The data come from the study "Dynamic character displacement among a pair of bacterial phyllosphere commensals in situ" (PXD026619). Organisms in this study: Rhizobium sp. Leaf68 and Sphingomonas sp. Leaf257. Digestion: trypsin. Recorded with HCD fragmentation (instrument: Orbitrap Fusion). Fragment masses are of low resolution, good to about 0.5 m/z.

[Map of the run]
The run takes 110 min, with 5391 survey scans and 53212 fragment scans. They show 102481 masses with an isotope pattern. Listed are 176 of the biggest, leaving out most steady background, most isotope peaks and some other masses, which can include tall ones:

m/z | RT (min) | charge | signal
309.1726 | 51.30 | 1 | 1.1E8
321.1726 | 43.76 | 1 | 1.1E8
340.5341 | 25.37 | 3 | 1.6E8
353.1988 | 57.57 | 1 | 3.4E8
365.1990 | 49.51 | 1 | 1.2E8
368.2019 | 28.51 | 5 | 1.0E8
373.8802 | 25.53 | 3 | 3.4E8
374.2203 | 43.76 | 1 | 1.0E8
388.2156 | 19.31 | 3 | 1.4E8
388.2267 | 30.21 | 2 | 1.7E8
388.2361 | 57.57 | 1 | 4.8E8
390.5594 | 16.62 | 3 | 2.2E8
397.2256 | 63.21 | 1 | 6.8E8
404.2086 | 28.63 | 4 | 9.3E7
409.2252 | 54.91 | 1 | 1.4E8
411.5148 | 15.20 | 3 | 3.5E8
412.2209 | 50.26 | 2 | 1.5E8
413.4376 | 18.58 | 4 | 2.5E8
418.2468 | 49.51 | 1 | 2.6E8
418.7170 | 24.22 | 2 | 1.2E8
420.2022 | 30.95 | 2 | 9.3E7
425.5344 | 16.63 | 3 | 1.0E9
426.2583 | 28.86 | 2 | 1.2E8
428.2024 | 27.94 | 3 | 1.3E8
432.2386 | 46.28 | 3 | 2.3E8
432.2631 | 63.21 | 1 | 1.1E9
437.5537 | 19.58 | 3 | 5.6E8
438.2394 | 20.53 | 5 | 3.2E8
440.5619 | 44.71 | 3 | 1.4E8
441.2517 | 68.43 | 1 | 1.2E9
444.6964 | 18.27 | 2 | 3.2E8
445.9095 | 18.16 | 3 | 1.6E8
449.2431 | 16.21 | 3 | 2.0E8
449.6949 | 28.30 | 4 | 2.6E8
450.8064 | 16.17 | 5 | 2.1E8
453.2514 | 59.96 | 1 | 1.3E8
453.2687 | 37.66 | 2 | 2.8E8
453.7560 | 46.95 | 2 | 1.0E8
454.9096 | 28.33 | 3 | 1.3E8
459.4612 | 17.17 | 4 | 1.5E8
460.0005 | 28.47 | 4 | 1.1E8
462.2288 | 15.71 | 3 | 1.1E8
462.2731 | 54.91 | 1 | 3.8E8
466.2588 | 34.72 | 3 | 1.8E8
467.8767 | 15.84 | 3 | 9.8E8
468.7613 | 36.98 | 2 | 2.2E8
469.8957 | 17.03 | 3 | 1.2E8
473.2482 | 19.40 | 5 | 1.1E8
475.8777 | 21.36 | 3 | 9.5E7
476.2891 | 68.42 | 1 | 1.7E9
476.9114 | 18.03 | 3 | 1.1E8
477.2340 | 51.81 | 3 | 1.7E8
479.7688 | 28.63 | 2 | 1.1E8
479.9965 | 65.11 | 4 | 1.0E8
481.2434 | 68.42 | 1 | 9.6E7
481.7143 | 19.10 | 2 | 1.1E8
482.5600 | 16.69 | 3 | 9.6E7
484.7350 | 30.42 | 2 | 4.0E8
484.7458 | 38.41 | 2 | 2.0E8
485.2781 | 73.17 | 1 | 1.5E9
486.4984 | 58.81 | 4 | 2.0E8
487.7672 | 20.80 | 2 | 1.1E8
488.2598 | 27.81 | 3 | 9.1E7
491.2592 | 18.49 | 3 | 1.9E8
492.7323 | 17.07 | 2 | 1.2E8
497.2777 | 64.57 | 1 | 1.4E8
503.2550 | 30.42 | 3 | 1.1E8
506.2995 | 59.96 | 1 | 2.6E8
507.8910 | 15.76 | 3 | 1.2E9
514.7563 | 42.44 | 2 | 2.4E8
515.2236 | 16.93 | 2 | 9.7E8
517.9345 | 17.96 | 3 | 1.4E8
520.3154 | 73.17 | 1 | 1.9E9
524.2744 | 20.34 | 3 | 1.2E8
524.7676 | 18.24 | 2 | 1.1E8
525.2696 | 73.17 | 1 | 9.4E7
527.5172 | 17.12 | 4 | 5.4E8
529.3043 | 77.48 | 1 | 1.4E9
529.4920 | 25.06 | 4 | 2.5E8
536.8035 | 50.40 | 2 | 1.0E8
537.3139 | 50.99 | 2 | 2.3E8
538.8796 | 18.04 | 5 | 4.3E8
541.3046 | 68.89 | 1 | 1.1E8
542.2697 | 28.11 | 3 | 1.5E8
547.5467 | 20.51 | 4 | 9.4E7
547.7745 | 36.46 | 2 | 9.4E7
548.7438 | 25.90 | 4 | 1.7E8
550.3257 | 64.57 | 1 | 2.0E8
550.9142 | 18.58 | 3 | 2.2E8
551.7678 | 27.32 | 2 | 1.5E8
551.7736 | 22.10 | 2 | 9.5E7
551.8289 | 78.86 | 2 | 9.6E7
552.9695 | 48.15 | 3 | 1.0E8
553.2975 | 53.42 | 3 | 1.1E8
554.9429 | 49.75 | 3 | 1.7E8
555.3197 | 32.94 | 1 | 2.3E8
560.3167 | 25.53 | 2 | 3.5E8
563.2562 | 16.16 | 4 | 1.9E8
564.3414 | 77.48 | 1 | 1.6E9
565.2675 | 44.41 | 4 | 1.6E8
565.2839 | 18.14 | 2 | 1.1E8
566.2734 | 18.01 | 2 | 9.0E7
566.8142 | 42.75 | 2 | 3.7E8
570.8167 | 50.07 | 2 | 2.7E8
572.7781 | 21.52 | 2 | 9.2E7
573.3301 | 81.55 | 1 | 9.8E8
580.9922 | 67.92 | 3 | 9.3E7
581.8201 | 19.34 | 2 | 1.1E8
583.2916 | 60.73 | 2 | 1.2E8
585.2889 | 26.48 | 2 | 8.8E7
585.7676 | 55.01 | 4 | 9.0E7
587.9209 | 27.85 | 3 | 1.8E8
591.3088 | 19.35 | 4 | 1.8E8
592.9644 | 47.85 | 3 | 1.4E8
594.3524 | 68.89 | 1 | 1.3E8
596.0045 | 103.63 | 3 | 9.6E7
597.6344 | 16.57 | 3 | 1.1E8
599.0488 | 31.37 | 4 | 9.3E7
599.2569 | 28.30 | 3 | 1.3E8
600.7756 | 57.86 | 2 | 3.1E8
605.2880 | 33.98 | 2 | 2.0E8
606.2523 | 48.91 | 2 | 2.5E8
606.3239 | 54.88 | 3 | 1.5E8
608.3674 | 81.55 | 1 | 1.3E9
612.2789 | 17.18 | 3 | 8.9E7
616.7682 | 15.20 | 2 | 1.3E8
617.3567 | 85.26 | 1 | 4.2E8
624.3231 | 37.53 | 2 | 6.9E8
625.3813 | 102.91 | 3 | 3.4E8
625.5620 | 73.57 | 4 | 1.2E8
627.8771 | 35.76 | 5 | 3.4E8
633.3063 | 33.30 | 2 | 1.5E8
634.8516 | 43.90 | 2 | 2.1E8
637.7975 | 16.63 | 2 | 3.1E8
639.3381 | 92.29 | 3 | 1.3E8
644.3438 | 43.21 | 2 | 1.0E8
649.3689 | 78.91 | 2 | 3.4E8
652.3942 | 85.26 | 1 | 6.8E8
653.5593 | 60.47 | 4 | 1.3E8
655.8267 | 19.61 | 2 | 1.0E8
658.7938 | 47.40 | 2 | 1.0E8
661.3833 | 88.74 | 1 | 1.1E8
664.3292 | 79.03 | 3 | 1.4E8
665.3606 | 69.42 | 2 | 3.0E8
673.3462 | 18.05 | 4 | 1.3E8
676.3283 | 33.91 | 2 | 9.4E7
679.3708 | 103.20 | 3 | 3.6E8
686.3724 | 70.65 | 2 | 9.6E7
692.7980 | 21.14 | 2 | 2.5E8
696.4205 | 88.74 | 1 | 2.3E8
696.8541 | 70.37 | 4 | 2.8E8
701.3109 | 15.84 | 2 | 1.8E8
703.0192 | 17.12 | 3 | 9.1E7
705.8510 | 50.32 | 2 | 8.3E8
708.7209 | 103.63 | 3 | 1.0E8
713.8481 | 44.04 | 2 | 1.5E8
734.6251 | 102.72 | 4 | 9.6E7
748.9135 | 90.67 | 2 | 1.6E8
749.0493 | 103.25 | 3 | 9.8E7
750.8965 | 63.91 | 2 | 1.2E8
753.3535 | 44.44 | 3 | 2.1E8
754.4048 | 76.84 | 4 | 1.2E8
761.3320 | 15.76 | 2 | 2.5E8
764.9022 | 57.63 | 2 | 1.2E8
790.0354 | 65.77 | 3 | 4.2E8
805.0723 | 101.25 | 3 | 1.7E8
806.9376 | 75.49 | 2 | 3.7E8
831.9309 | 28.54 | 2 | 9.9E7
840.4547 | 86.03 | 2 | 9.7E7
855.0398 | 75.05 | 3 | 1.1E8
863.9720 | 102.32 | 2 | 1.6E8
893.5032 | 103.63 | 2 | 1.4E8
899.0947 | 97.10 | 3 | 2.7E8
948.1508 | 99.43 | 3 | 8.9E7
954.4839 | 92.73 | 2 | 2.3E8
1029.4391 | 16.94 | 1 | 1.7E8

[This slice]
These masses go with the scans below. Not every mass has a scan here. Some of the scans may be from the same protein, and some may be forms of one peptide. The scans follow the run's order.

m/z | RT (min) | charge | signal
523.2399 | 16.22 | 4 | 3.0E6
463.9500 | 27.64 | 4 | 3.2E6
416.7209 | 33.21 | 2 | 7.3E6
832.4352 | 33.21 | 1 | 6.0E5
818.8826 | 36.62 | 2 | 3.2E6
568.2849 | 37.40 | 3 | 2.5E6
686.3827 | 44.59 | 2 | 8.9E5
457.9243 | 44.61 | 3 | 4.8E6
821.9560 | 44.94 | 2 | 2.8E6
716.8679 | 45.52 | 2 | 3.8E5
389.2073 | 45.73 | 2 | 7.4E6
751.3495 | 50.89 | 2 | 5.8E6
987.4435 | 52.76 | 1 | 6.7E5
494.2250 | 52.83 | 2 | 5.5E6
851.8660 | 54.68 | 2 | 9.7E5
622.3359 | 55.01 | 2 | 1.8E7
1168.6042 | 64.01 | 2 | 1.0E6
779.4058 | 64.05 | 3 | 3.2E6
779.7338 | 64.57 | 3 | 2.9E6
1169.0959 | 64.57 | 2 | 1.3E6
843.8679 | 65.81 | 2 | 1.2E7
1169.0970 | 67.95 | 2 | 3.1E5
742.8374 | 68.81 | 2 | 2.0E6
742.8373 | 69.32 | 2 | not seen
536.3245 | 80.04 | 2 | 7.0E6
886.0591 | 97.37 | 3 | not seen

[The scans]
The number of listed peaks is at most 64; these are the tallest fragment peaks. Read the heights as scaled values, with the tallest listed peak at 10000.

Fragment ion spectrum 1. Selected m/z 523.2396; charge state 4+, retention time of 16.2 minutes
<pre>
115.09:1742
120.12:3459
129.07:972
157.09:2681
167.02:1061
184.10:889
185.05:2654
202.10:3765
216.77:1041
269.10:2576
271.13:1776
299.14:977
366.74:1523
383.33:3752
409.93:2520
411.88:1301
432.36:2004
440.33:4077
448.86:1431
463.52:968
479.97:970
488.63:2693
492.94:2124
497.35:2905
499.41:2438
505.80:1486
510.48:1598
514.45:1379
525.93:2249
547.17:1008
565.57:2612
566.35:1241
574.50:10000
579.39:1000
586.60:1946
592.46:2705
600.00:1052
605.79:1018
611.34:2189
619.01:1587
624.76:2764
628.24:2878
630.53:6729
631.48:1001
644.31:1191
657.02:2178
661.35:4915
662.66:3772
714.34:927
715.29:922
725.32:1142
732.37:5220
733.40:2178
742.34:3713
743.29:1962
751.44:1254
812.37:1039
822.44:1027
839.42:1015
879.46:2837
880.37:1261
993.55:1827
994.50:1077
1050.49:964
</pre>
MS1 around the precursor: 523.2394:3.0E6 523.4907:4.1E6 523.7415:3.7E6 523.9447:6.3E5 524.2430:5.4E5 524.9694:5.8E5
Fragment annotation: no ion series assigned
Peptide: none found

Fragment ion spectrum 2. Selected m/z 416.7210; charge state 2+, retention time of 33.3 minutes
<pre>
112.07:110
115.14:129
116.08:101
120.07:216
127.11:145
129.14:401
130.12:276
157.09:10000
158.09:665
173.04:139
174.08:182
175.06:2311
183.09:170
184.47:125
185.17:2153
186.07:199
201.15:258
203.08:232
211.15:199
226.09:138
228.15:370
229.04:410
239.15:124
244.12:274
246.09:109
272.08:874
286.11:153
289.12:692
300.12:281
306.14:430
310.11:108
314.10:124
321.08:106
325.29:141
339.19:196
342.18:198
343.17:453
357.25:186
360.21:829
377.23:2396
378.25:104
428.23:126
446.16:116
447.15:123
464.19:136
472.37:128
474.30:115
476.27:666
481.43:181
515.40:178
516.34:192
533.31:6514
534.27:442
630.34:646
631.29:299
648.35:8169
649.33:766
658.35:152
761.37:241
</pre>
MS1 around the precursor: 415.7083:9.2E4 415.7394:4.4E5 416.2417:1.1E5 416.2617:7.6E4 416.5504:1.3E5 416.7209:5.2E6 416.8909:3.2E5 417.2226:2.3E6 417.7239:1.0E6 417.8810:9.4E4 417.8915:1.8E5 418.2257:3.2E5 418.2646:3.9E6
Fragment annotation: 175.06 is y1+ | 306.14 is y2+ | 377.23 is y3+ | 476.27 is y4+ | 533.31 is y5+ | 648.35 is y6+ | 761.37 is y7+ | 185.17 is b2+ | 300.12 is b3+ | 289.12 is y2-NH3+ | 360.21 is y3-NH3+ | 157.09 is a2+ | 272.08 is a3+ | 378.25 is y3+ isotope | 534.27 is y5+ isotope | 649.33 is y6+ isotope
Peptide: ALDGVAMR, probability 99%
Protein: Uncharacterized protein (NS319_04520, A0A147I323, Sphingomonas sanguinis)

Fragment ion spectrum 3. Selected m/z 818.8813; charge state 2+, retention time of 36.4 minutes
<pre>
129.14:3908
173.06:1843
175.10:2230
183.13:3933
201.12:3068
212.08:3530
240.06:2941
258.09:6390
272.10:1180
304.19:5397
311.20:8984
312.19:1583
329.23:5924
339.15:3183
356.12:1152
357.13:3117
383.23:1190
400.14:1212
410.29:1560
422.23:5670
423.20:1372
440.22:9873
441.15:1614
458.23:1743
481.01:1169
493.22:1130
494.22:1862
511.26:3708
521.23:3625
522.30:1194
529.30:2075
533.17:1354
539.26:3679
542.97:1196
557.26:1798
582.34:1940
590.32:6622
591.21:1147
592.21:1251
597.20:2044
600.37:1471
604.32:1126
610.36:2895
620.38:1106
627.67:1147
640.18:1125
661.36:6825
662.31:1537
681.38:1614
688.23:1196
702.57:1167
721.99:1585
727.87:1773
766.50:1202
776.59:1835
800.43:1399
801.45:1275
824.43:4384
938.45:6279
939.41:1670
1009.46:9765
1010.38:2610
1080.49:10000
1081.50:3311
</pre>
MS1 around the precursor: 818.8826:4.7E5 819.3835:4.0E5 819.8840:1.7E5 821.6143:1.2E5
Fragment annotation: 175.10 is y1+ | 304.19 is y2+ | 533.17 is y4+ | 590.32 is y5+ | 661.36 is y6+ | 824.43 is y7+ | 938.45 is y8+ | 1009.46 is y9+ | 1080.49 is y10+ | 201.12 is b2+ | 258.09 is b3+ | 357.13 is b4+ | 458.23 is b5+ | 557.26 is b6+ | 183.13 is b2-H2O+ | 240.06 is b3-H2O+ | 339.15 is b4-H2O+ | 440.22 is b5-H2O+ | 539.26 is b6-H2O+ | 610.36 is b7-H2O+ | 681.38 is b8-H2O+ | 173.06 is a2+ | 329.23 is a4+ | 529.30 is a6+ | 600.37 is a7+ | 441.15 is b5-H2O+ isotope | 591.21 is y5+ isotope | 662.31 is y6+ isotope | 939.41 is y8+ isotope | 1010.38 is y9+ isotope | 1081.50 is y10+ isotope
Peptide: EAGVTVAANYAGNDER, probability 99%
Protein: Acetoacetyl-CoA reductase (NS319_02445, A0A147I5U6, Sphingomonas sanguinis)

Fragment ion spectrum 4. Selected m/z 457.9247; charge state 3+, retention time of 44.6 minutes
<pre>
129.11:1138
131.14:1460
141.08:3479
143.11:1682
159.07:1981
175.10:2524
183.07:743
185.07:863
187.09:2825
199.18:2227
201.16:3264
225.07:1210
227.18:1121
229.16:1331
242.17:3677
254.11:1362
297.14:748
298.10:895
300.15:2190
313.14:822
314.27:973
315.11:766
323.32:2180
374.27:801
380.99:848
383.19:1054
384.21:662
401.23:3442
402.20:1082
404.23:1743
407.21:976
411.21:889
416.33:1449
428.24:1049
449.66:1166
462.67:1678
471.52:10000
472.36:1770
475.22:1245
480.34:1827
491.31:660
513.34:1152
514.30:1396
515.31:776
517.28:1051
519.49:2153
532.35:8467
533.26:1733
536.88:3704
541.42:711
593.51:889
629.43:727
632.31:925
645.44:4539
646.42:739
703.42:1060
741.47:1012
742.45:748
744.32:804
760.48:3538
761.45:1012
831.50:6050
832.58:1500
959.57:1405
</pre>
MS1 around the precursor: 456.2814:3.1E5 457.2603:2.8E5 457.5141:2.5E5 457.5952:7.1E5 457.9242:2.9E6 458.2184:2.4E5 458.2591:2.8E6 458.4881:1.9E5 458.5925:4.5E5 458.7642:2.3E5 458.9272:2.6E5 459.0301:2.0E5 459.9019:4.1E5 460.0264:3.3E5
Fragment annotation: 374.27 is y3+ | 475.22 is y4+ | 532.35 is y5+ | 645.44 is y6+ | 323.32 is y6++ | 760.48 is y7+ | 380.99 is y7++ | 831.50 is y8+ | 416.33 is y8++ | 959.57 is y9+ | 480.34 is y9++ | 536.88 is y10++ | 593.51 is y11++ | 187.09 is b2+ | 300.15 is b3+ | 541.42 is b5+ | 129.11 is y1-H2O+ | 514.30 is y5-H2O+ | 159.07 is a2+ | 513.34 is a5+ | 533.26 is y5+ isotope | 646.42 is y6+ isotope | 761.45 is y7+ isotope | 832.58 is y8+ isotope
Peptide: ADILQADIGTARK, probability 99%
Protein: Uncharacterized protein (NS319_04520, A0A147I323, Sphingomonas sanguinis)

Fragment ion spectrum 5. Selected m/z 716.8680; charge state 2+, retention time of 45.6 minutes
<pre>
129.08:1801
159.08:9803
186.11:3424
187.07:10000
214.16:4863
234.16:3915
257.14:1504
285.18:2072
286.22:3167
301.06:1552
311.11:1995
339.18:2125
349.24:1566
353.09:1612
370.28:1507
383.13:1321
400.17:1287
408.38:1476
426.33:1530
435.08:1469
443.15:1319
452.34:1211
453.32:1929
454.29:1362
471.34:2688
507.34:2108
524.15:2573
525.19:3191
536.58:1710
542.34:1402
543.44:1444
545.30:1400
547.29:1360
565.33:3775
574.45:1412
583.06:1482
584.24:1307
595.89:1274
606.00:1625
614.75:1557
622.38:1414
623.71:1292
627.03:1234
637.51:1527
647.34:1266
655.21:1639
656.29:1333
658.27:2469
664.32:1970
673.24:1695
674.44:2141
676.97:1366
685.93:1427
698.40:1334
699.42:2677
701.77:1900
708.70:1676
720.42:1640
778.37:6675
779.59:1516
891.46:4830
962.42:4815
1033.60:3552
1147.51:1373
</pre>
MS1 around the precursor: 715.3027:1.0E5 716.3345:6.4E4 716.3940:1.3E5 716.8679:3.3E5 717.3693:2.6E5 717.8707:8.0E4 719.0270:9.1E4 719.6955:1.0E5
Fragment annotation: no ion series assigned
Peptide: not identified

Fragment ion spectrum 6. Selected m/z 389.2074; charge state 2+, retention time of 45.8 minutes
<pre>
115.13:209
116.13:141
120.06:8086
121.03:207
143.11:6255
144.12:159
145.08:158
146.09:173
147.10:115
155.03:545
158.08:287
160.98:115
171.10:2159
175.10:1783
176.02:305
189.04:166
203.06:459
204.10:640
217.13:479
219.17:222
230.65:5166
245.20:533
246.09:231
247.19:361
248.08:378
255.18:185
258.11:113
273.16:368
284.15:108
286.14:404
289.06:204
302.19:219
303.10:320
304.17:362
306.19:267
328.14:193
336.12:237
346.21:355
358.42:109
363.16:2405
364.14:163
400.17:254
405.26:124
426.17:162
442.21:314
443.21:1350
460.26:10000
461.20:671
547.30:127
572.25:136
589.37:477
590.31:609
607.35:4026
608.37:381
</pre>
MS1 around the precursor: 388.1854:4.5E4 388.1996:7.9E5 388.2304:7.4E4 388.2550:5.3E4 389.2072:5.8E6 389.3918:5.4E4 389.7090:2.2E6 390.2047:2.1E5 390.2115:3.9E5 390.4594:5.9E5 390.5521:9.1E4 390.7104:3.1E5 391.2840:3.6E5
Fragment annotation: 175.10 is y1+ | 306.19 is y2+ | 363.16 is y3+ | 460.26 is y4+ | 230.65 is y4++ | 607.35 is y5+ | 304.17 is y5++ | 171.10 is b2+ | 158.08 is y1-NH3+ | 346.21 is y3-NH3+ | 442.21 is y4-H2O+ | 443.21 is y4-NH3+ | 590.31 is y5-NH3+ | 143.11 is a2+ | 120.06 is imm F | 364.14 is y3+ isotope | 461.20 is y4+ isotope | 608.37 is y5+ isotope
Peptide: AVFPGMR, probability 99%
Protein: Acetoacetyl-CoA reductase (NS319_02445, A0A147I5U6, Sphingomonas sanguinis)

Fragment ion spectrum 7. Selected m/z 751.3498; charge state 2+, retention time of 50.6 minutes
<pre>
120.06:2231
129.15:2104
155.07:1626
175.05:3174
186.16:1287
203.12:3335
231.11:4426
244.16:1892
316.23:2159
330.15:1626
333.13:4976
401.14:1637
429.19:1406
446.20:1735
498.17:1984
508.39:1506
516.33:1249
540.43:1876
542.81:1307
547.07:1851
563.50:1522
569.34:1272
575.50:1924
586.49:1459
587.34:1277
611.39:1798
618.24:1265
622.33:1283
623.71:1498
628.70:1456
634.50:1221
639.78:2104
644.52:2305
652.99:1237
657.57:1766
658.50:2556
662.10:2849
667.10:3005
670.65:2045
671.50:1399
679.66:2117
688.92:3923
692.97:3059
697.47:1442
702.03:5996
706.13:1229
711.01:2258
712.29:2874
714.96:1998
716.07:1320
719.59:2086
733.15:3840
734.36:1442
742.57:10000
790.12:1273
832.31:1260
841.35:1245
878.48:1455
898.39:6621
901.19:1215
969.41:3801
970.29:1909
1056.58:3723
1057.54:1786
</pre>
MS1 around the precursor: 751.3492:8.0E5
Fragment annotation: 175.05 is y1+ | 611.39 is y5+ | 712.29 is y6+ | 841.35 is y7+ | 898.39 is y8+ | 969.41 is y9+ | 1056.58 is y10+ | 186.16 is b2+ | 333.13 is b3+ | 446.20 is b4+ | 429.19 is b4-NH3+ | 742.57 is precursor-H2O++ | 120.06 is imm F | 970.29 is y9+ isotope | 1057.54 is y10+ isotope
Peptide: QGFLSAGETASYDR, probability 99%
Protein: Uncharacterized protein (NS319_04520, A0A147I323, Sphingomonas sanguinis)

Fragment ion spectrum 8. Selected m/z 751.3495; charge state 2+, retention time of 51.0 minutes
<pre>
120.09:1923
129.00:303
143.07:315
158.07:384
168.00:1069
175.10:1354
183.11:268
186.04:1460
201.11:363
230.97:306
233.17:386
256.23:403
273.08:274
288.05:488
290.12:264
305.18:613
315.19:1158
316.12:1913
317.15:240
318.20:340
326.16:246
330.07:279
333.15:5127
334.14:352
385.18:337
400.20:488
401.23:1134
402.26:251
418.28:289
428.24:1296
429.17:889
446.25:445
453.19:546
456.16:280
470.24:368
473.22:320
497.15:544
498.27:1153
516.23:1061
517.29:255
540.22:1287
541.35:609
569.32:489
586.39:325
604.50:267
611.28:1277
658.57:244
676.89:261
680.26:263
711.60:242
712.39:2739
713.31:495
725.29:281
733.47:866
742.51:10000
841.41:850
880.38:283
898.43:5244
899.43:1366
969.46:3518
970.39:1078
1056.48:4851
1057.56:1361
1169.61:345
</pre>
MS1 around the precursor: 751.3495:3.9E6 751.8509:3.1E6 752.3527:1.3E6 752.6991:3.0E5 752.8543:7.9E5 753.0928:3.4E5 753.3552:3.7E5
The same precursor as scan 7 and at about the same time. Recurring here: that scan's b4+, y1+, y5+, y6+, y7+, y8+, y9+ and y10+.
Fragment annotation: 175.10 is y1+ | 290.12 is y2+ | 453.19 is y3+ | 540.22 is y4+ | 611.28 is y5+ | 712.39 is y6+ | 841.41 is y7+ | 898.43 is y8+ | 969.46 is y9+ | 1056.48 is y10+ | 1169.61 is y11+ | 186.04 is b2+ | 333.15 is b3+ | 446.25 is b4+ | 273.08 is y2-NH3+ | 880.38 is y8-H2O+ | 168.00 is b2-H2O+ | 315.19 is b3-H2O+ | 316.12 is b3-NH3+ | 428.24 is b4-H2O+ | 516.23 is b5-NH3+ | 586.39 is b6-H2O+ | 305.18 is a3+ | 418.28 is a4+ | 742.51 is precursor-H2O++ | 120.09 is imm F | 517.29 is b5-NH3+ isotope | 541.35 is y4+ isotope | 713.31 is y6+ isotope | 899.43 is y8+ isotope | 970.39 is y9+ isotope | 1057.56 is y10+ isotope
Peptide: QGFLSAGETASYDR, probability 99%
Protein: Uncharacterized protein (NS319_04520, A0A147I323, Sphingomonas sanguinis)

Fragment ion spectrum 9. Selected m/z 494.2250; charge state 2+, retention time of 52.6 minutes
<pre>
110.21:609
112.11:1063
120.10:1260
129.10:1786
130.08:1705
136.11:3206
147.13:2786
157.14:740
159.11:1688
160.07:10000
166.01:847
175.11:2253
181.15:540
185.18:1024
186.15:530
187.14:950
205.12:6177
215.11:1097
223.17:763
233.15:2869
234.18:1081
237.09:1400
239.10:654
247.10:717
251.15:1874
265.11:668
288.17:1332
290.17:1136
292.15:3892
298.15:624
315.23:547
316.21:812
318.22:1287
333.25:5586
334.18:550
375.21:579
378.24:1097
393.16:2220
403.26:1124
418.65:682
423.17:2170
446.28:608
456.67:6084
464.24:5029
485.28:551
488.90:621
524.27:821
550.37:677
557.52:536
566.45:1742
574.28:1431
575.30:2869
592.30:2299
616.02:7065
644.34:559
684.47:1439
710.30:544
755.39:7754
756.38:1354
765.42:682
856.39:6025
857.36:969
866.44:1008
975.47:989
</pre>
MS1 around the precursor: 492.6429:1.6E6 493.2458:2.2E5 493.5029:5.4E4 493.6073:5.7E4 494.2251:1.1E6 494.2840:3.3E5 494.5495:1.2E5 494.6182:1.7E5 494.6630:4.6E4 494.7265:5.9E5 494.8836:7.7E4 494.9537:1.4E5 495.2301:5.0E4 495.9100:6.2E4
Fragment annotation: 147.13 is y1+ | 333.25 is y2+ | 464.24 is y3+ | 592.30 is y4+ | 755.39 is y5+ | 856.39 is y6+ | 233.15 is b2+ | 524.27 is b4+ | 129.10 is y1-H2O+ | 315.23 is y2-H2O+ | 316.21 is y2-NH3+ | 446.28 is y3-H2O+ | 574.28 is y4-H2O+ | 575.30 is y4-NH3+ | 215.11 is b2-H2O+ | 205.12 is a2+ | 378.24 is b3-H2O+ or y5++ | 485.28 is precursor-H2O++ | 136.11 is imm Y | 159.11 is imm W | 756.38 is y5+ isotope | 857.36 is y6+ isotope
Peptide: MTYQMWK, probability 99%
Protein: Acetoacetyl-CoA reductase (NS319_02445, A0A147I5U6, Sphingomonas sanguinis)

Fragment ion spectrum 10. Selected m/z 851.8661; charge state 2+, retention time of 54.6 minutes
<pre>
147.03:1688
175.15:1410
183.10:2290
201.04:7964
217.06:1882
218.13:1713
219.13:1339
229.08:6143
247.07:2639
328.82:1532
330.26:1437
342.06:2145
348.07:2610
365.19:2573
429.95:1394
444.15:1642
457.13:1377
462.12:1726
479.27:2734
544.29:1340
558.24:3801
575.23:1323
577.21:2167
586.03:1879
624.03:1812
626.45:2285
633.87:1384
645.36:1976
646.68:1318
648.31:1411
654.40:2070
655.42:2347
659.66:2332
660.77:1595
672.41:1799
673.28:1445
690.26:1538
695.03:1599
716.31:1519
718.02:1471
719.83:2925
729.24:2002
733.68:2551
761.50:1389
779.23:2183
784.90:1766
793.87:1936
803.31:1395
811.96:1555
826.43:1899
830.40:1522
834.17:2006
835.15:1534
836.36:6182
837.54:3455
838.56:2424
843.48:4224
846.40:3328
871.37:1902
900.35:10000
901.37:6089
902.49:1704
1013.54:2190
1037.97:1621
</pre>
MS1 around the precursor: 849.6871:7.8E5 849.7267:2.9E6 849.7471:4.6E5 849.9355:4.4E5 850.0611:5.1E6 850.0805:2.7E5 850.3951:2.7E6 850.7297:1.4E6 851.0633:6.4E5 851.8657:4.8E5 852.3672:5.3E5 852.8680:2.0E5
Fragment annotation: 147.03 is y1+ | 365.19 is y3+ | 479.27 is y4+ | 626.45 is y5+ | 843.48 is y7+ | 900.35 is y8+ | 1013.54 is y9+ | 229.08 is b2+ | 690.26 is b6+ | 803.31 is b7+ | 342.06 is b3-H2O+ | 457.13 is b4-H2O+ | 558.24 is b5-H2O+ | 201.04 is a2+ | 672.41 is b6-H2O+ or y12++ | 901.37 is y8+ isotope
Peptide: EVMDTNLGGC[Carbamidomethyl]FNM[Oxidation]AK, probability 99%
Protein: Acetoacetyl-CoA reductase (NS319_02445, A0A147I5U6, Sphingomonas sanguinis)

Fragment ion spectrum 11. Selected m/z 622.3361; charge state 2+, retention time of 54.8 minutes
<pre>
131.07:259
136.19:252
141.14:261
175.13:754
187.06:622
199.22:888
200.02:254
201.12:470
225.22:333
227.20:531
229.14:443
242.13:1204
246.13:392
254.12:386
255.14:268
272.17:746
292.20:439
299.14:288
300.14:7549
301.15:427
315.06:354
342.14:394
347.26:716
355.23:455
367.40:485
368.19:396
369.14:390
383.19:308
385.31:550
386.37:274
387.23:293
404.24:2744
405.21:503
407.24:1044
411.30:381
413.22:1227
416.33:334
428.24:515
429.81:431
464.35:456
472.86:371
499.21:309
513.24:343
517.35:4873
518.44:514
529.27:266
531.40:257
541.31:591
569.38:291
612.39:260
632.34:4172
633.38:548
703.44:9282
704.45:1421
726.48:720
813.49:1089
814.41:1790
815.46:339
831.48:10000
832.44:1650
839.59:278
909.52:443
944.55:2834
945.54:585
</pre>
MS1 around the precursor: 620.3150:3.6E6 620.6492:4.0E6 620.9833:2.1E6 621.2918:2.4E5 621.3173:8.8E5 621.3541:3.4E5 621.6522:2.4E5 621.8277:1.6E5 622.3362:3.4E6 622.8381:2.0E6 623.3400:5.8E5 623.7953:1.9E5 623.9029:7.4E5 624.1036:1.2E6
Relative to scan 4, the neutral mass is about 128.09 Da lighter. Recurring here: that scan's b2+, b3+ and b5+. Moved by the same mass: that scan's y3+ to 246.13 (y2+ here), y4+ to 347.26 (y3+ here), y5+ to 404.24 (y4+ here), y6+ to 517.35 (y5+ here), y7+ to 632.34 (y6+ here).
Fragment annotation: 175.13 is y1+ | 246.13 is y2+ | 347.26 is y3+ | 404.24 is y4+ | 517.35 is y5+ | 632.34 is y6+ | 703.44 is y7+ | 831.48 is y8+ | 944.55 is y9+ | 529.27 is y10++ | 187.06 is b2+ | 300.14 is b3+ | 413.22 is b4+ | 541.31 is b5+ | 612.39 is b6+ | 229.14 is y2-NH3+ | 387.23 is y4-NH3+ | 813.49 is y8-H2O+ | 814.41 is y8-NH3+ | 407.24 is y8-H2O++ | 272.17 is a3+ | 385.31 is a4+ | 513.24 is a5+ | 405.21 is y4+ isotope | 518.44 is y5+ isotope | 633.38 is y6+ isotope | 704.45 is y7+ isotope | 815.46 is y8-NH3+ isotope | 832.44 is y8+ isotope | 945.54 is y9+ isotope
Peptide: ADILQADIGTAR, probability 99%
Protein: Uncharacterized protein (NS319_04520, A0A147I323, Sphingomonas sanguinis)

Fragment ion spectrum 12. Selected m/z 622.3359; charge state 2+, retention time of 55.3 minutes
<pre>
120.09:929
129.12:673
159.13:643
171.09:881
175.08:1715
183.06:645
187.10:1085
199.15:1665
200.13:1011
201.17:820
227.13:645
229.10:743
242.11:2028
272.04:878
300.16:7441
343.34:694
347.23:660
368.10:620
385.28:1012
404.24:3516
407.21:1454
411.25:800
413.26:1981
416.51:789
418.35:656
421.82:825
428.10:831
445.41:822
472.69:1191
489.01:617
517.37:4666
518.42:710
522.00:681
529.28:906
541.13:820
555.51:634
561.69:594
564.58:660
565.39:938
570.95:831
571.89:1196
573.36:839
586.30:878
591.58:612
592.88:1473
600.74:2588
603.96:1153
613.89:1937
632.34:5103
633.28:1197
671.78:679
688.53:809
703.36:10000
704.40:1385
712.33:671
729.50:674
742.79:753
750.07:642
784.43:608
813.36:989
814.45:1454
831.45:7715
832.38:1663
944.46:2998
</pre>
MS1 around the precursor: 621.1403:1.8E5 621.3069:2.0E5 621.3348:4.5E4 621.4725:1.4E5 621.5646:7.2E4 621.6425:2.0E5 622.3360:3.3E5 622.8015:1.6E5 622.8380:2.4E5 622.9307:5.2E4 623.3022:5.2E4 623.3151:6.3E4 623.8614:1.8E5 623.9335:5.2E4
Same precursor as scan 11 and at about the same time. The peaks in common include scan 11's y3+, y4+, y5+, y6+, y7+, y8+, y9+ and y10++.
Fragment annotation: 175.08 is y1+ | 347.23 is y3+ | 404.24 is y4+ | 517.37 is y5+ | 632.34 is y6+ | 703.36 is y7+ | 831.45 is y8+ | 944.46 is y9+ | 472.69 is y9++ | 529.28 is y10++ | 187.10 is b2+ | 300.16 is b3+ | 413.26 is b4+ | 229.10 is y2-NH3+ | 814.45 is y8-NH3+ | 159.13 is a2+ | 385.28 is a4+ | 518.42 is y5+ isotope | 633.28 is y6+ isotope | 704.40 is y7+ isotope | 832.38 is y8+ isotope
Peptide: ADILQADIGTAR, probability 99%
Protein: Uncharacterized protein (NS319_04520, A0A147I323, Sphingomonas sanguinis)

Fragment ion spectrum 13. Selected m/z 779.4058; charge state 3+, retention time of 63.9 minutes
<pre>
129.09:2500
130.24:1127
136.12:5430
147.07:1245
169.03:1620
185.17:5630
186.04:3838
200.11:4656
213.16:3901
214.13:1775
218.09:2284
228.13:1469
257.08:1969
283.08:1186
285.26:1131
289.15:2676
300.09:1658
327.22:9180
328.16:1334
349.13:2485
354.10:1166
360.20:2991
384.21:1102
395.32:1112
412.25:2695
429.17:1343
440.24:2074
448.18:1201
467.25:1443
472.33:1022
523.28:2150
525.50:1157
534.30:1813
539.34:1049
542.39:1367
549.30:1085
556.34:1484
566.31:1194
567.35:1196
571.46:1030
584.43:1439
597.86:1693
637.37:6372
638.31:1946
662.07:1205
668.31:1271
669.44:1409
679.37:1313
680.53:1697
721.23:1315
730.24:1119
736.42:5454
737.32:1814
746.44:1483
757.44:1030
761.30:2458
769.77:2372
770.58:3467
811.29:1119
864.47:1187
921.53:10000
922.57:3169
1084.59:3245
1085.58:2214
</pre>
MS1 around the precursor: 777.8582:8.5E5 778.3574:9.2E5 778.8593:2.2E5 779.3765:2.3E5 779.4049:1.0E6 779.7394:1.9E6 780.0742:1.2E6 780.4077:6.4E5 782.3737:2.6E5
Fragment annotation: 147.07 is y1+ | 218.09 is y2+ | 289.15 is y3+ | 360.20 is y4+ | 523.28 is y5+ | 637.37 is y6+ | 736.42 is y7+ | 864.47 is y8+ | 921.53 is y9+ | 1084.59 is y10+ | 213.16 is b2+ | 327.22 is b3+ | 440.24 is b4+ | 584.43 is b6+ | 534.30 is b11++ | 129.09 is y1-H2O+ | 200.11 is y2-H2O+ | 566.31 is b6-H2O+ | 567.35 is b6-NH3+ | 679.37 is b7-H2O+ | 525.50 is b11-H2O++ | 185.17 is a2+ | 412.25 is a4+ | 556.34 is a6+ | 669.44 is a7+ | 136.12 is imm Y | 638.31 is y6+ isotope | 737.32 is y7+ isotope | 922.57 is y9+ isotope | 1085.58 is y10+ isotope
Peptide: IVNIGSINGQAGQYGQVNYAAAK, probability 99%
Protein: Acetoacetyl-CoA reductase (NS319_02445, A0A147I5U6, Sphingomonas sanguinis)

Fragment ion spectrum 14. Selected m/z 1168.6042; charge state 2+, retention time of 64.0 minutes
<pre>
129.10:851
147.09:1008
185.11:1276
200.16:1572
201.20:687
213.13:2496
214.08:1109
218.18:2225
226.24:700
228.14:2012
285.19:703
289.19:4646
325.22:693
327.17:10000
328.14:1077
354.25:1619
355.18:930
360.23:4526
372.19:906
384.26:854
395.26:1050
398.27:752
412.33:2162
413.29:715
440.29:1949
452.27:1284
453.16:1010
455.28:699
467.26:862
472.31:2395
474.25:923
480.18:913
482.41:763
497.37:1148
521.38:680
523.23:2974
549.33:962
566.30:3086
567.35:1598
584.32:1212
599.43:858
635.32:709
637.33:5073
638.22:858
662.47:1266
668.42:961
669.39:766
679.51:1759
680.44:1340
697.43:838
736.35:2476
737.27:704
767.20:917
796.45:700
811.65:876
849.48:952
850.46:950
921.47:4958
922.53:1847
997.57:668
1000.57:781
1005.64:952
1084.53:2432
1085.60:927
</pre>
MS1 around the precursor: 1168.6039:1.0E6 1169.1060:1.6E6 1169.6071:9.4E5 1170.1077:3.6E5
The same neutral mass as scan 13, at another charge and at about the same time. Recurring here: that scan's y2+, y3+, y4+, y5+, y6+, y7+, y9+ and y10+.
Fragment annotation: 147.09 is y1+ | 218.18 is y2+ | 289.19 is y3+ | 360.23 is y4+ | 523.23 is y5+ | 637.33 is y6+ | 736.35 is y7+ | 921.47 is y9+ | 1084.53 is y10+ | 635.32 is y12++ | 1005.64 is y20++ | 213.13 is b2+ | 327.17 is b3+ | 440.29 is b4+ | 497.37 is b5+ | 584.32 is b6+ | 697.43 is b7+ | 129.10 is y1-H2O+ | 200.16 is y2-H2O+ | 480.18 is b5-NH3+ | 566.30 is b6-H2O+ | 185.11 is a2+ | 412.33 is a4+ | 638.22 is y6+ isotope | 737.27 is y7+ isotope | 922.53 is y9+ isotope | 1085.60 is y10+ isotope
Peptide: IVNIGSINGQAGQYGQVNYAAAK, probability 99%
Protein: Acetoacetyl-CoA reductase (NS319_02445, A0A147I5U6, Sphingomonas sanguinis)

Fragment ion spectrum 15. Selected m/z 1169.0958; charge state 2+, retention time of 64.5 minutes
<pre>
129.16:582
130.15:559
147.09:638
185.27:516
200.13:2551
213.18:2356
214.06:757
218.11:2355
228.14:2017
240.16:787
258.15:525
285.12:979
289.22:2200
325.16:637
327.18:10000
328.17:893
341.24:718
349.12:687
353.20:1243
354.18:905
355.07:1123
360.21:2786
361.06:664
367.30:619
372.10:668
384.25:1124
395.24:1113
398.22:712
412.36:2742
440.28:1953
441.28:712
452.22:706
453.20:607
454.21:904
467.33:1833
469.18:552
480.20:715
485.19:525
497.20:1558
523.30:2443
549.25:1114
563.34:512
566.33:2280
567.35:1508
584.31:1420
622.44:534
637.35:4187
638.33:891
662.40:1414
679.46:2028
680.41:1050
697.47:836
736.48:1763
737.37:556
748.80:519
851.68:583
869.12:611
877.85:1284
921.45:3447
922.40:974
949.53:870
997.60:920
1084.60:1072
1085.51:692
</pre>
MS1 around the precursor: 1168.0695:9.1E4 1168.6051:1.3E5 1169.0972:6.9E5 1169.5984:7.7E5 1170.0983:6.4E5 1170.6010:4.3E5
Against scan 13, the neutral mass is about 0.98 Da heavier. The peaks in common include scan 13's y2+, y3+, y4+, y5+, y6+, y7+, y9+ and y10+.
Fragment annotation: 147.09 is y1+ | 218.11 is y2+ | 289.22 is y3+ | 360.21 is y4+ | 523.30 is y5+ | 637.35 is y6+ | 736.48 is y7+ | 921.45 is y9+ | 1084.60 is y10+ | 949.53 is y19++ | 213.18 is b2+ | 327.18 is b3+ | 440.28 is b4+ | 497.20 is b5+ | 584.31 is b6+ | 697.47 is b7+ | 997.60 is b10+ | 129.16 is y1-H2O+ | 200.13 is y2-H2O+ | 480.20 is b5-NH3+ | 566.33 is b6-H2O+ | 679.46 is b7-H2O+ | 185.27 is a2+ | 412.36 is a4+ | 361.06 is y4+ isotope | 441.28 is b4+ isotope | 638.33 is y6+ isotope | 737.37 is y7+ isotope | 922.40 is y9+ isotope | 1085.51 is y10+ isotope
Peptide: IVNIGSIN[Deamidated]GQAGQYGQVNYAAAK, probability 85% or IVNIGSINGQ[Deamidated]AGQYGQVNYAAAK, probability 10%
Positional isomers that this scan does not fully resolve.
Protein: Acetoacetyl-CoA reductase (NS319_02445, A0A147I5U6, Sphingomonas sanguinis)

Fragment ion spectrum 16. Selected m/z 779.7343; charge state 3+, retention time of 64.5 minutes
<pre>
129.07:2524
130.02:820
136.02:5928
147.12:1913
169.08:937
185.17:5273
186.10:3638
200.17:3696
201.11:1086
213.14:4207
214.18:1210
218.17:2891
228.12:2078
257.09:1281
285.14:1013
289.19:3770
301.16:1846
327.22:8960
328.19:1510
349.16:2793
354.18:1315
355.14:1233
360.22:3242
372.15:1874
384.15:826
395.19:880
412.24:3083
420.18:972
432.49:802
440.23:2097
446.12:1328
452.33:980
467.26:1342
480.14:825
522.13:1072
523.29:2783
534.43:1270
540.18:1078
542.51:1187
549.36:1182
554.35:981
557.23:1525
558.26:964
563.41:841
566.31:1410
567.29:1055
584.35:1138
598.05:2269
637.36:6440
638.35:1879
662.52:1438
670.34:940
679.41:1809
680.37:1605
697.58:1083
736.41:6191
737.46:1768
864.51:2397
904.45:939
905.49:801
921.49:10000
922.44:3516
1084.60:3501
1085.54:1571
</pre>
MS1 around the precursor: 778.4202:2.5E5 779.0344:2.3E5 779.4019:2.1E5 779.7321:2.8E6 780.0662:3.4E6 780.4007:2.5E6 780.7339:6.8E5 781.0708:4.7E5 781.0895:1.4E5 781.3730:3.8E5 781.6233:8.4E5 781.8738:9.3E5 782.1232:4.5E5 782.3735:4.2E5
The same neutral mass as scan 15, at another charge and at about the same time. Shared peaks include that scan's y2+, y3+, y4+, y5+, y6+, y7+, y9+ and y10+.
Fragment annotation: 147.12 is y1+ | 218.17 is y2+ | 289.19 is y3+ | 360.22 is y4+ | 523.29 is y5+ | 637.36 is y6+ | 736.41 is y7+ | 864.51 is y8+ | 921.49 is y9+ | 1084.60 is y10+ | 213.14 is b2+ | 327.22 is b3+ | 440.23 is b4+ | 584.35 is b6+ | 697.58 is b7+ | 563.41 is b12++ | 129.07 is y1-H2O+ | 200.17 is y2-H2O+ | 904.45 is y9-NH3+ | 566.31 is b6-H2O+ | 679.41 is b7-H2O+ | 554.35 is b12-H2O++ | 185.17 is a2+ | 136.02 is imm Y | 638.35 is y6+ isotope | 922.44 is y9+ isotope | 1085.54 is y10+ isotope
Peptide: IVNIGSIN[Deamidated]GQAGQYGQVNYAAAK, probability 75% or IVNIGSINGQ[Deamidated]AGQYGQVNYAAAK, probability 5%
Protein: Acetoacetyl-CoA reductase (NS319_02445, A0A147I5U6, Sphingomonas sanguinis)

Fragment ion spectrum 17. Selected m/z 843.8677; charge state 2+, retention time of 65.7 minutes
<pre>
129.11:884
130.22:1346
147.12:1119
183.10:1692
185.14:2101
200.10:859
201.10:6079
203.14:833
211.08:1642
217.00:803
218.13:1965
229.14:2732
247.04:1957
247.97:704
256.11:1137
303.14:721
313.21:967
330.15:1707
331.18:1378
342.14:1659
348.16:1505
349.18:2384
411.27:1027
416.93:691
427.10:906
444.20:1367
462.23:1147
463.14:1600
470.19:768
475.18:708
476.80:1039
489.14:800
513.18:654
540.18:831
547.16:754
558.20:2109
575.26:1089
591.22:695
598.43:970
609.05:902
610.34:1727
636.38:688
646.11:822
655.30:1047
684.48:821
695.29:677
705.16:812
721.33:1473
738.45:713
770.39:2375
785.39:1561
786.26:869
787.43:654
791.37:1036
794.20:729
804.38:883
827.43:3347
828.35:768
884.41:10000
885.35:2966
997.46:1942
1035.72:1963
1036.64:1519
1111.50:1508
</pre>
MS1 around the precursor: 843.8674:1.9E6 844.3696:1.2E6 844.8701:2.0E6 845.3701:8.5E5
Compared with scan 10, this peptide measures about 16.00 Da lighter. Recurring here: that scan's b2+ and y1+. Shifted by that mass: that scan's y3+ to 349.18, y4+ to 463.14, y5+ to 610.34, y7+ to 827.43, y8+ to 884.41.
Fragment annotation: 147.12 is y1+ | 218.13 is y2+ | 349.18 is y3+ | 463.14 is y4+ | 610.34 is y5+ | 770.39 is y6+ | 827.43 is y7+ | 884.41 is y8+ | 997.46 is y9+ | 1111.50 is y10+ | 229.14 is b2+ | 475.18 is b4+ | 129.11 is y1-H2O+ | 200.10 is y2-H2O+ | 211.08 is b2-H2O+ | 342.14 is b3-H2O+ | 558.20 is b5-H2O+ | 785.39 is b7-H2O+ | 201.10 is a2+ | 786.26 is b7-H2O+ isotope | 828.35 is y7+ isotope | 885.35 is y8+ isotope
Peptide: EVMDTNLGGC[Carbamidomethyl]FNMAK, probability 99%
Protein: Acetoacetyl-CoA reductase (NS319_02445, A0A147I5U6, Sphingomonas sanguinis)

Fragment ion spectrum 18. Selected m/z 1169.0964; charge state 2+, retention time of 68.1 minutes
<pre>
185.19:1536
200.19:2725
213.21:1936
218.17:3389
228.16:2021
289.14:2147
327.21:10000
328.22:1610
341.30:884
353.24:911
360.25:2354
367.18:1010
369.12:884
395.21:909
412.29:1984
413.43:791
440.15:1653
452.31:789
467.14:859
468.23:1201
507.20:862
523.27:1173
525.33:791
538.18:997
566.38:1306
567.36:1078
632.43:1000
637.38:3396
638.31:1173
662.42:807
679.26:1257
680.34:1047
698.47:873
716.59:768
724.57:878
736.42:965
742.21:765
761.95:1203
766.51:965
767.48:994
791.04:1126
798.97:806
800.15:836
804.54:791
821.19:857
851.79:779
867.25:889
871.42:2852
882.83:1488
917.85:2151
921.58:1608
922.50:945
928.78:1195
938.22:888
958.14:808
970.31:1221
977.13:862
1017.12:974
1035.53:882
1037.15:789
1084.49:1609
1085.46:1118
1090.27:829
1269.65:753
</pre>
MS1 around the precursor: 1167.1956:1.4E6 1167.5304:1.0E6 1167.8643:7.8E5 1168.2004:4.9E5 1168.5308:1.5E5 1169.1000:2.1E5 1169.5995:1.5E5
Same precursor as scan 15, but 4 min later. The peaks in common include that scan's y2+, y3+, y4+, y5+, y6+, y7+, y9+ and y10+.
Fragment annotation: 218.17 is y2+ | 289.14 is y3+ | 360.25 is y4+ | 523.27 is y5+ | 637.38 is y6+ | 736.42 is y7+ | 921.58 is y9+ | 1084.49 is y10+ | 1269.65 is y12+ | 821.19 is y16++ | 213.21 is b2+ | 327.21 is b3+ | 200.19 is y2-H2O+ | 566.38 is b6-H2O+ | 185.19 is a2+ | 412.29 is a4+ | 638.31 is y6+ isotope | 922.50 is y9+ isotope | 1085.46 is y10+ isotope
Peptide: IVNIGSIN[Deamidated]GQAGQYGQVNYAAAK, probability 80% or IVNIGSINGQ[Deamidated]AGQYGQVNYAAAK, probability 10%
Positional isomers that this scan does not fully resolve.
Protein: Acetoacetyl-CoA reductase (NS319_02445, A0A147I5U6, Sphingomonas sanguinis)

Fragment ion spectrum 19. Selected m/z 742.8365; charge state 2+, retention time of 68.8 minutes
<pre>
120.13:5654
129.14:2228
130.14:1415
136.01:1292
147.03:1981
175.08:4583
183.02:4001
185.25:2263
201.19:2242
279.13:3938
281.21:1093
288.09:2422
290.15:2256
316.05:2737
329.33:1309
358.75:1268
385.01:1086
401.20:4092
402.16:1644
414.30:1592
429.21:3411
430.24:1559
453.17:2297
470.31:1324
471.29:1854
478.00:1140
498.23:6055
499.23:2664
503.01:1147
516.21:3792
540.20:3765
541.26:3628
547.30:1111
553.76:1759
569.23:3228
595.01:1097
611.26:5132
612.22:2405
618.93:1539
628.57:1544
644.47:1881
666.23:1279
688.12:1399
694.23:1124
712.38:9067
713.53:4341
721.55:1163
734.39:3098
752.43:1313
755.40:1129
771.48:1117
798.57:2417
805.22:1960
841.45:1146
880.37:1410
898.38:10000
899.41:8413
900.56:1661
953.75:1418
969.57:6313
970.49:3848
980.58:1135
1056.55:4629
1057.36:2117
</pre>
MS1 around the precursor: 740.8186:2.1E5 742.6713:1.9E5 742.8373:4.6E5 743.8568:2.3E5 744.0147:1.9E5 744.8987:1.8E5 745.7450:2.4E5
Compared with scan 8, the neutral mass is about 17.03 Da lighter. Shared peaks include scan 8's y3+, y4+, y5+, y6+, y7+, y8+, y9+ and y10+. Shifted by that mass: scan 8's b3+ to 316.05, b4+ to 429.21.
Fragment annotation: 175.08 is y1+ | 290.15 is y2+ | 453.17 is y3+ | 540.20 is y4+ | 611.26 is y5+ | 712.38 is y6+ | 841.45 is y7+ | 898.38 is y8+ | 969.57 is y9+ | 1056.55 is y10+ | 316.05 is b3+ | 429.21 is b4+ | 516.21 is b5+ | 880.37 is y8-H2O+ | 498.23 is b5-H2O+ | 569.23 is b6-H2O+ | 755.40 is b8-H2O+ | 288.09 is a3+ | 401.20 is a4+ | 120.13 is imm F | 136.01 is imm Y | 612.22 is y5+ isotope | 713.53 is y6+ isotope | 970.49 is y9+ isotope | 1057.36 is y10+ isotope
Peptide: [Gln->pyro-Glu]-QGFLSAGETASYDR, probability 99%
Protein: Uncharacterized protein (NS319_04520, A0A147I323, Sphingomonas sanguinis)

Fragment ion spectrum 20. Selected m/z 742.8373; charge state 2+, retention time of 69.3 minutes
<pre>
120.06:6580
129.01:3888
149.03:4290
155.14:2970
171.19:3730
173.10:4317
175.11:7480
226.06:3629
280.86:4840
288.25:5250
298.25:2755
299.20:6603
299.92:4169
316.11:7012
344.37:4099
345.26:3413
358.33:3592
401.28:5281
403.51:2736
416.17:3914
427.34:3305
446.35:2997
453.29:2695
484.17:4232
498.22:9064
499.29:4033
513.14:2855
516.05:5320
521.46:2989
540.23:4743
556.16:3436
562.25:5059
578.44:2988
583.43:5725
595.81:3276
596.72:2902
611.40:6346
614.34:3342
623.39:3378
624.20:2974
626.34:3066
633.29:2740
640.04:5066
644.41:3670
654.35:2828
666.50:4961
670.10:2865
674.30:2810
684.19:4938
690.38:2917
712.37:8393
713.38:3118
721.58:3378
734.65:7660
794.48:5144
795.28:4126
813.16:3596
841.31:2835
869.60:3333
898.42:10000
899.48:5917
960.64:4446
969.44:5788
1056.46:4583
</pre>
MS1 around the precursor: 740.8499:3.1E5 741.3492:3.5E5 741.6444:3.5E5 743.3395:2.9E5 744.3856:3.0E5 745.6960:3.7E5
Same precursor as scan 19. Shared peaks include that scan's y3+, y4+, y5+, y6+, y7+, y8+, y9+ and y10+.
Fragment annotation: 175.11 is y1+ | 453.29 is y3+ | 540.23 is y4+ | 611.40 is y5+ | 712.37 is y6+ | 841.31 is y7+ | 898.42 is y8+ | 969.44 is y9+ | 1056.46 is y10+ | 316.11 is b3+ | 298.25 is b3-H2O+ | 498.22 is b5-H2O+ | 626.34 is b7-H2O+ | 120.06 is imm F | 499.29 is b5-H2O+ isotope | 713.38 is y6+ isotope | 899.48 is y8+ isotope
Peptide: [Gln->pyro-Glu]-QGFLSAGETASYDR, probability 99%
Protein: Uncharacterized protein (NS319_04520, A0A147I323, Sphingomonas sanguinis)

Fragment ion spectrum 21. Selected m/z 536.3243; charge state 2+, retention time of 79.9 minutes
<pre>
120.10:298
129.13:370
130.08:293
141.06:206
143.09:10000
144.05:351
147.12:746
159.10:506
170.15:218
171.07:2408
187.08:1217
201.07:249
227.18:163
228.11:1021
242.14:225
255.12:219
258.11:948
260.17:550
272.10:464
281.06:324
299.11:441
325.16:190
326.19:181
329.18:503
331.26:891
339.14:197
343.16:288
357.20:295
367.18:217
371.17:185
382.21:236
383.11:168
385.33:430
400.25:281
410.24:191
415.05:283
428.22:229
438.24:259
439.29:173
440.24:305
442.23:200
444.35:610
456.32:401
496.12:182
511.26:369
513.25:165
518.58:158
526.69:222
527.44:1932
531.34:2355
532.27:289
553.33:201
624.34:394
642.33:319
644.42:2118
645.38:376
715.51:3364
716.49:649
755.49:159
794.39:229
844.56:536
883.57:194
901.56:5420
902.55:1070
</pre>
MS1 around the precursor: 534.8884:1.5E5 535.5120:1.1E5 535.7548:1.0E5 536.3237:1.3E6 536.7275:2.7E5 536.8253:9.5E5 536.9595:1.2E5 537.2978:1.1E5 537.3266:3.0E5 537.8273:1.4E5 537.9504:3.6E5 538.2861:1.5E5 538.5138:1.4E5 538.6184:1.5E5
Fragment annotation: 147.12 is y1+ | 260.17 is y2+ | 331.26 is y3+ | 444.35 is y4+ | 531.34 is y5+ | 644.42 is y6+ | 715.51 is y7+ | 844.56 is y8+ | 901.56 is y9+ | 171.07 is b2+ | 228.11 is b3+ | 357.20 is b4+ | 428.22 is b5+ | 129.13 is y1-H2O+ | 242.14 is y2-H2O+ | 883.57 is y9-H2O+ | 339.14 is b4-H2O+ | 410.24 is b5-H2O+ | 794.39 is b9-H2O+ | 143.09 is a2+ | 329.18 is a4+ | 400.25 is a5+ | 527.44 is precursor-H2O++ | 532.27 is y5+ isotope | 645.38 is y6+ isotope | 716.49 is y7+ isotope | 902.55 is y9+ isotope
Peptide: GIGEAISLALK, probability 99%
Protein: Acetoacetyl-CoA reductase (NS319_02445, A0A147I5U6, Sphingomonas sanguinis)

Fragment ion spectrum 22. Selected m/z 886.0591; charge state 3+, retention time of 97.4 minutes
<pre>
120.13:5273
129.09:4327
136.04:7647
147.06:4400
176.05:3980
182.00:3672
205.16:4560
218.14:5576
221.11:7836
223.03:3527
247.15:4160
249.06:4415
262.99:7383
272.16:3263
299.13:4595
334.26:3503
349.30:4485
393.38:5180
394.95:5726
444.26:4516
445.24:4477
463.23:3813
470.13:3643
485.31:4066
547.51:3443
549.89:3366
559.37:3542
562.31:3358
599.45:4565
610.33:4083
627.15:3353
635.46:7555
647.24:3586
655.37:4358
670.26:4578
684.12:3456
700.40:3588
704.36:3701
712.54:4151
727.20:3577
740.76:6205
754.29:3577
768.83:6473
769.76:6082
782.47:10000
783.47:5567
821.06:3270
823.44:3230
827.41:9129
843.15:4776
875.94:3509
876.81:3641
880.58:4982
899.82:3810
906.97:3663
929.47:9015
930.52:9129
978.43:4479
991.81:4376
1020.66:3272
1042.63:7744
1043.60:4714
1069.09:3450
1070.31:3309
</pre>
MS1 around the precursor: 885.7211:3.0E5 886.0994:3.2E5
Fragment annotation: 147.06 is y1+ | 218.14 is y2+ | 349.30 is y3+ | 463.23 is y4+ | 610.33 is y5+ | 827.41 is y7+ | 549.89 is b8++ | 599.45 is b9++ | 205.16 is a2+ | 120.13 is imm F | 136.04 is imm Y
Peptide: MTYQMWKEVMDTNLGGC[Carbamidomethyl]FNMAK at M+1, probability 90%
Protein: Acetoacetyl-CoA reductase (NS319_02445, A0A147I5U6, Sphingomonas sanguinis)

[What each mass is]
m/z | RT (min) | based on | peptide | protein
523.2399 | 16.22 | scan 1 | no label | -
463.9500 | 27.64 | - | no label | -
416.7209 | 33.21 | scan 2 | ALDGVAMR | Uncharacterized protein (A0A147I323)
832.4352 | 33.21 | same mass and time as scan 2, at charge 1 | ALDGVAMR | Uncharacterized protein (A0A147I323)
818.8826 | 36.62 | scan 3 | EAGVTVAANYAGNDER | Acetoacetyl-CoA reductase (A0A147I5U6)
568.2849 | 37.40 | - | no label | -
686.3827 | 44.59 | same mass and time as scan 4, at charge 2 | ADILQADIGTARK | Uncharacterized protein (A0A147I323)
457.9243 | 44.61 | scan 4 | ADILQADIGTARK | Uncharacterized protein (A0A147I323)
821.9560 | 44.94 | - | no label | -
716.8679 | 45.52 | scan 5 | no label | -
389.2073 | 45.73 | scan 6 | AVFPGMR | Acetoacetyl-CoA reductase (A0A147I5U6)
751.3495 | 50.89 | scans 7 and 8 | QGFLSAGETASYDR | Uncharacterized protein (A0A147I323)
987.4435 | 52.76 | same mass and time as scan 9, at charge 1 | MTYQMWK | Acetoacetyl-CoA reductase (A0A147I5U6)
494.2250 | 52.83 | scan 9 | MTYQMWK | Acetoacetyl-CoA reductase (A0A147I5U6)
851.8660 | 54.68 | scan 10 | EVMDTNLGGC[Carbamidomethyl]FNM[Oxidation]AK | Acetoacetyl-CoA reductase (A0A147I5U6)
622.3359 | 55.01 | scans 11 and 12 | ADILQADIGTAR | Uncharacterized protein (A0A147I323)
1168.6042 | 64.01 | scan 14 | IVNIGSINGQAGQYGQVNYAAAK | Acetoacetyl-CoA reductase (A0A147I5U6)
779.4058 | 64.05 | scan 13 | IVNIGSINGQAGQYGQVNYAAAK | Acetoacetyl-CoA reductase (A0A147I5U6)
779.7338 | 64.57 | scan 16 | IVNIGSIN[Deamidated]GQAGQYGQVNYAAAK (uncertain) | Acetoacetyl-CoA reductase (A0A147I5U6)
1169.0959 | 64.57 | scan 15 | IVNIGSIN[Deamidated]GQAGQYGQVNYAAAK (site uncertain) | Acetoacetyl-CoA reductase (A0A147I5U6)
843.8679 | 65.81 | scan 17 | EVMDTNLGGC[Carbamidomethyl]FNMAK | Acetoacetyl-CoA reductase (A0A147I5U6)
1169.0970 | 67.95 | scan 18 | IVNIGSIN[Deamidated]GQAGQYGQVNYAAAK (site uncertain) | Acetoacetyl-CoA reductase (A0A147I5U6)
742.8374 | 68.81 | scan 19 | [Gln->pyro-Glu]-QGFLSAGETASYDR | Uncharacterized protein (A0A147I323)
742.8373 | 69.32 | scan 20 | [Gln->pyro-Glu]-QGFLSAGETASYDR | Uncharacterized protein (A0A147I323)
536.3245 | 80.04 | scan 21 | GIGEAISLALK | Acetoacetyl-CoA reductase (A0A147I5U6)
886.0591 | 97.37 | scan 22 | MTYQMWKEVMDTNLGGC[Carbamidomethyl]FNMAK at M+1 | Acetoacetyl-CoA reductase (A0A147I5U6)

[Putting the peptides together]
- Scans 2, 4, 7, 8, 11, 12, 19 and 20: 4 peptides of Uncharacterized protein (NS319_04520, A0A147I323, Sphingomonas sanguinis). These scans cover residues 74-86 and 116-137 of its 140 residues.
- Scans 3, 6, 9, 10, 13, 14, 15, 16, 17, 18, 21 and 22: 7 peptides of Acetoacetyl-CoA reductase (NS319_02445, A0A147I5U6, Sphingomonas sanguinis). These scans cover residues 13-39, 94-122 and 129-151 of its 240 residues.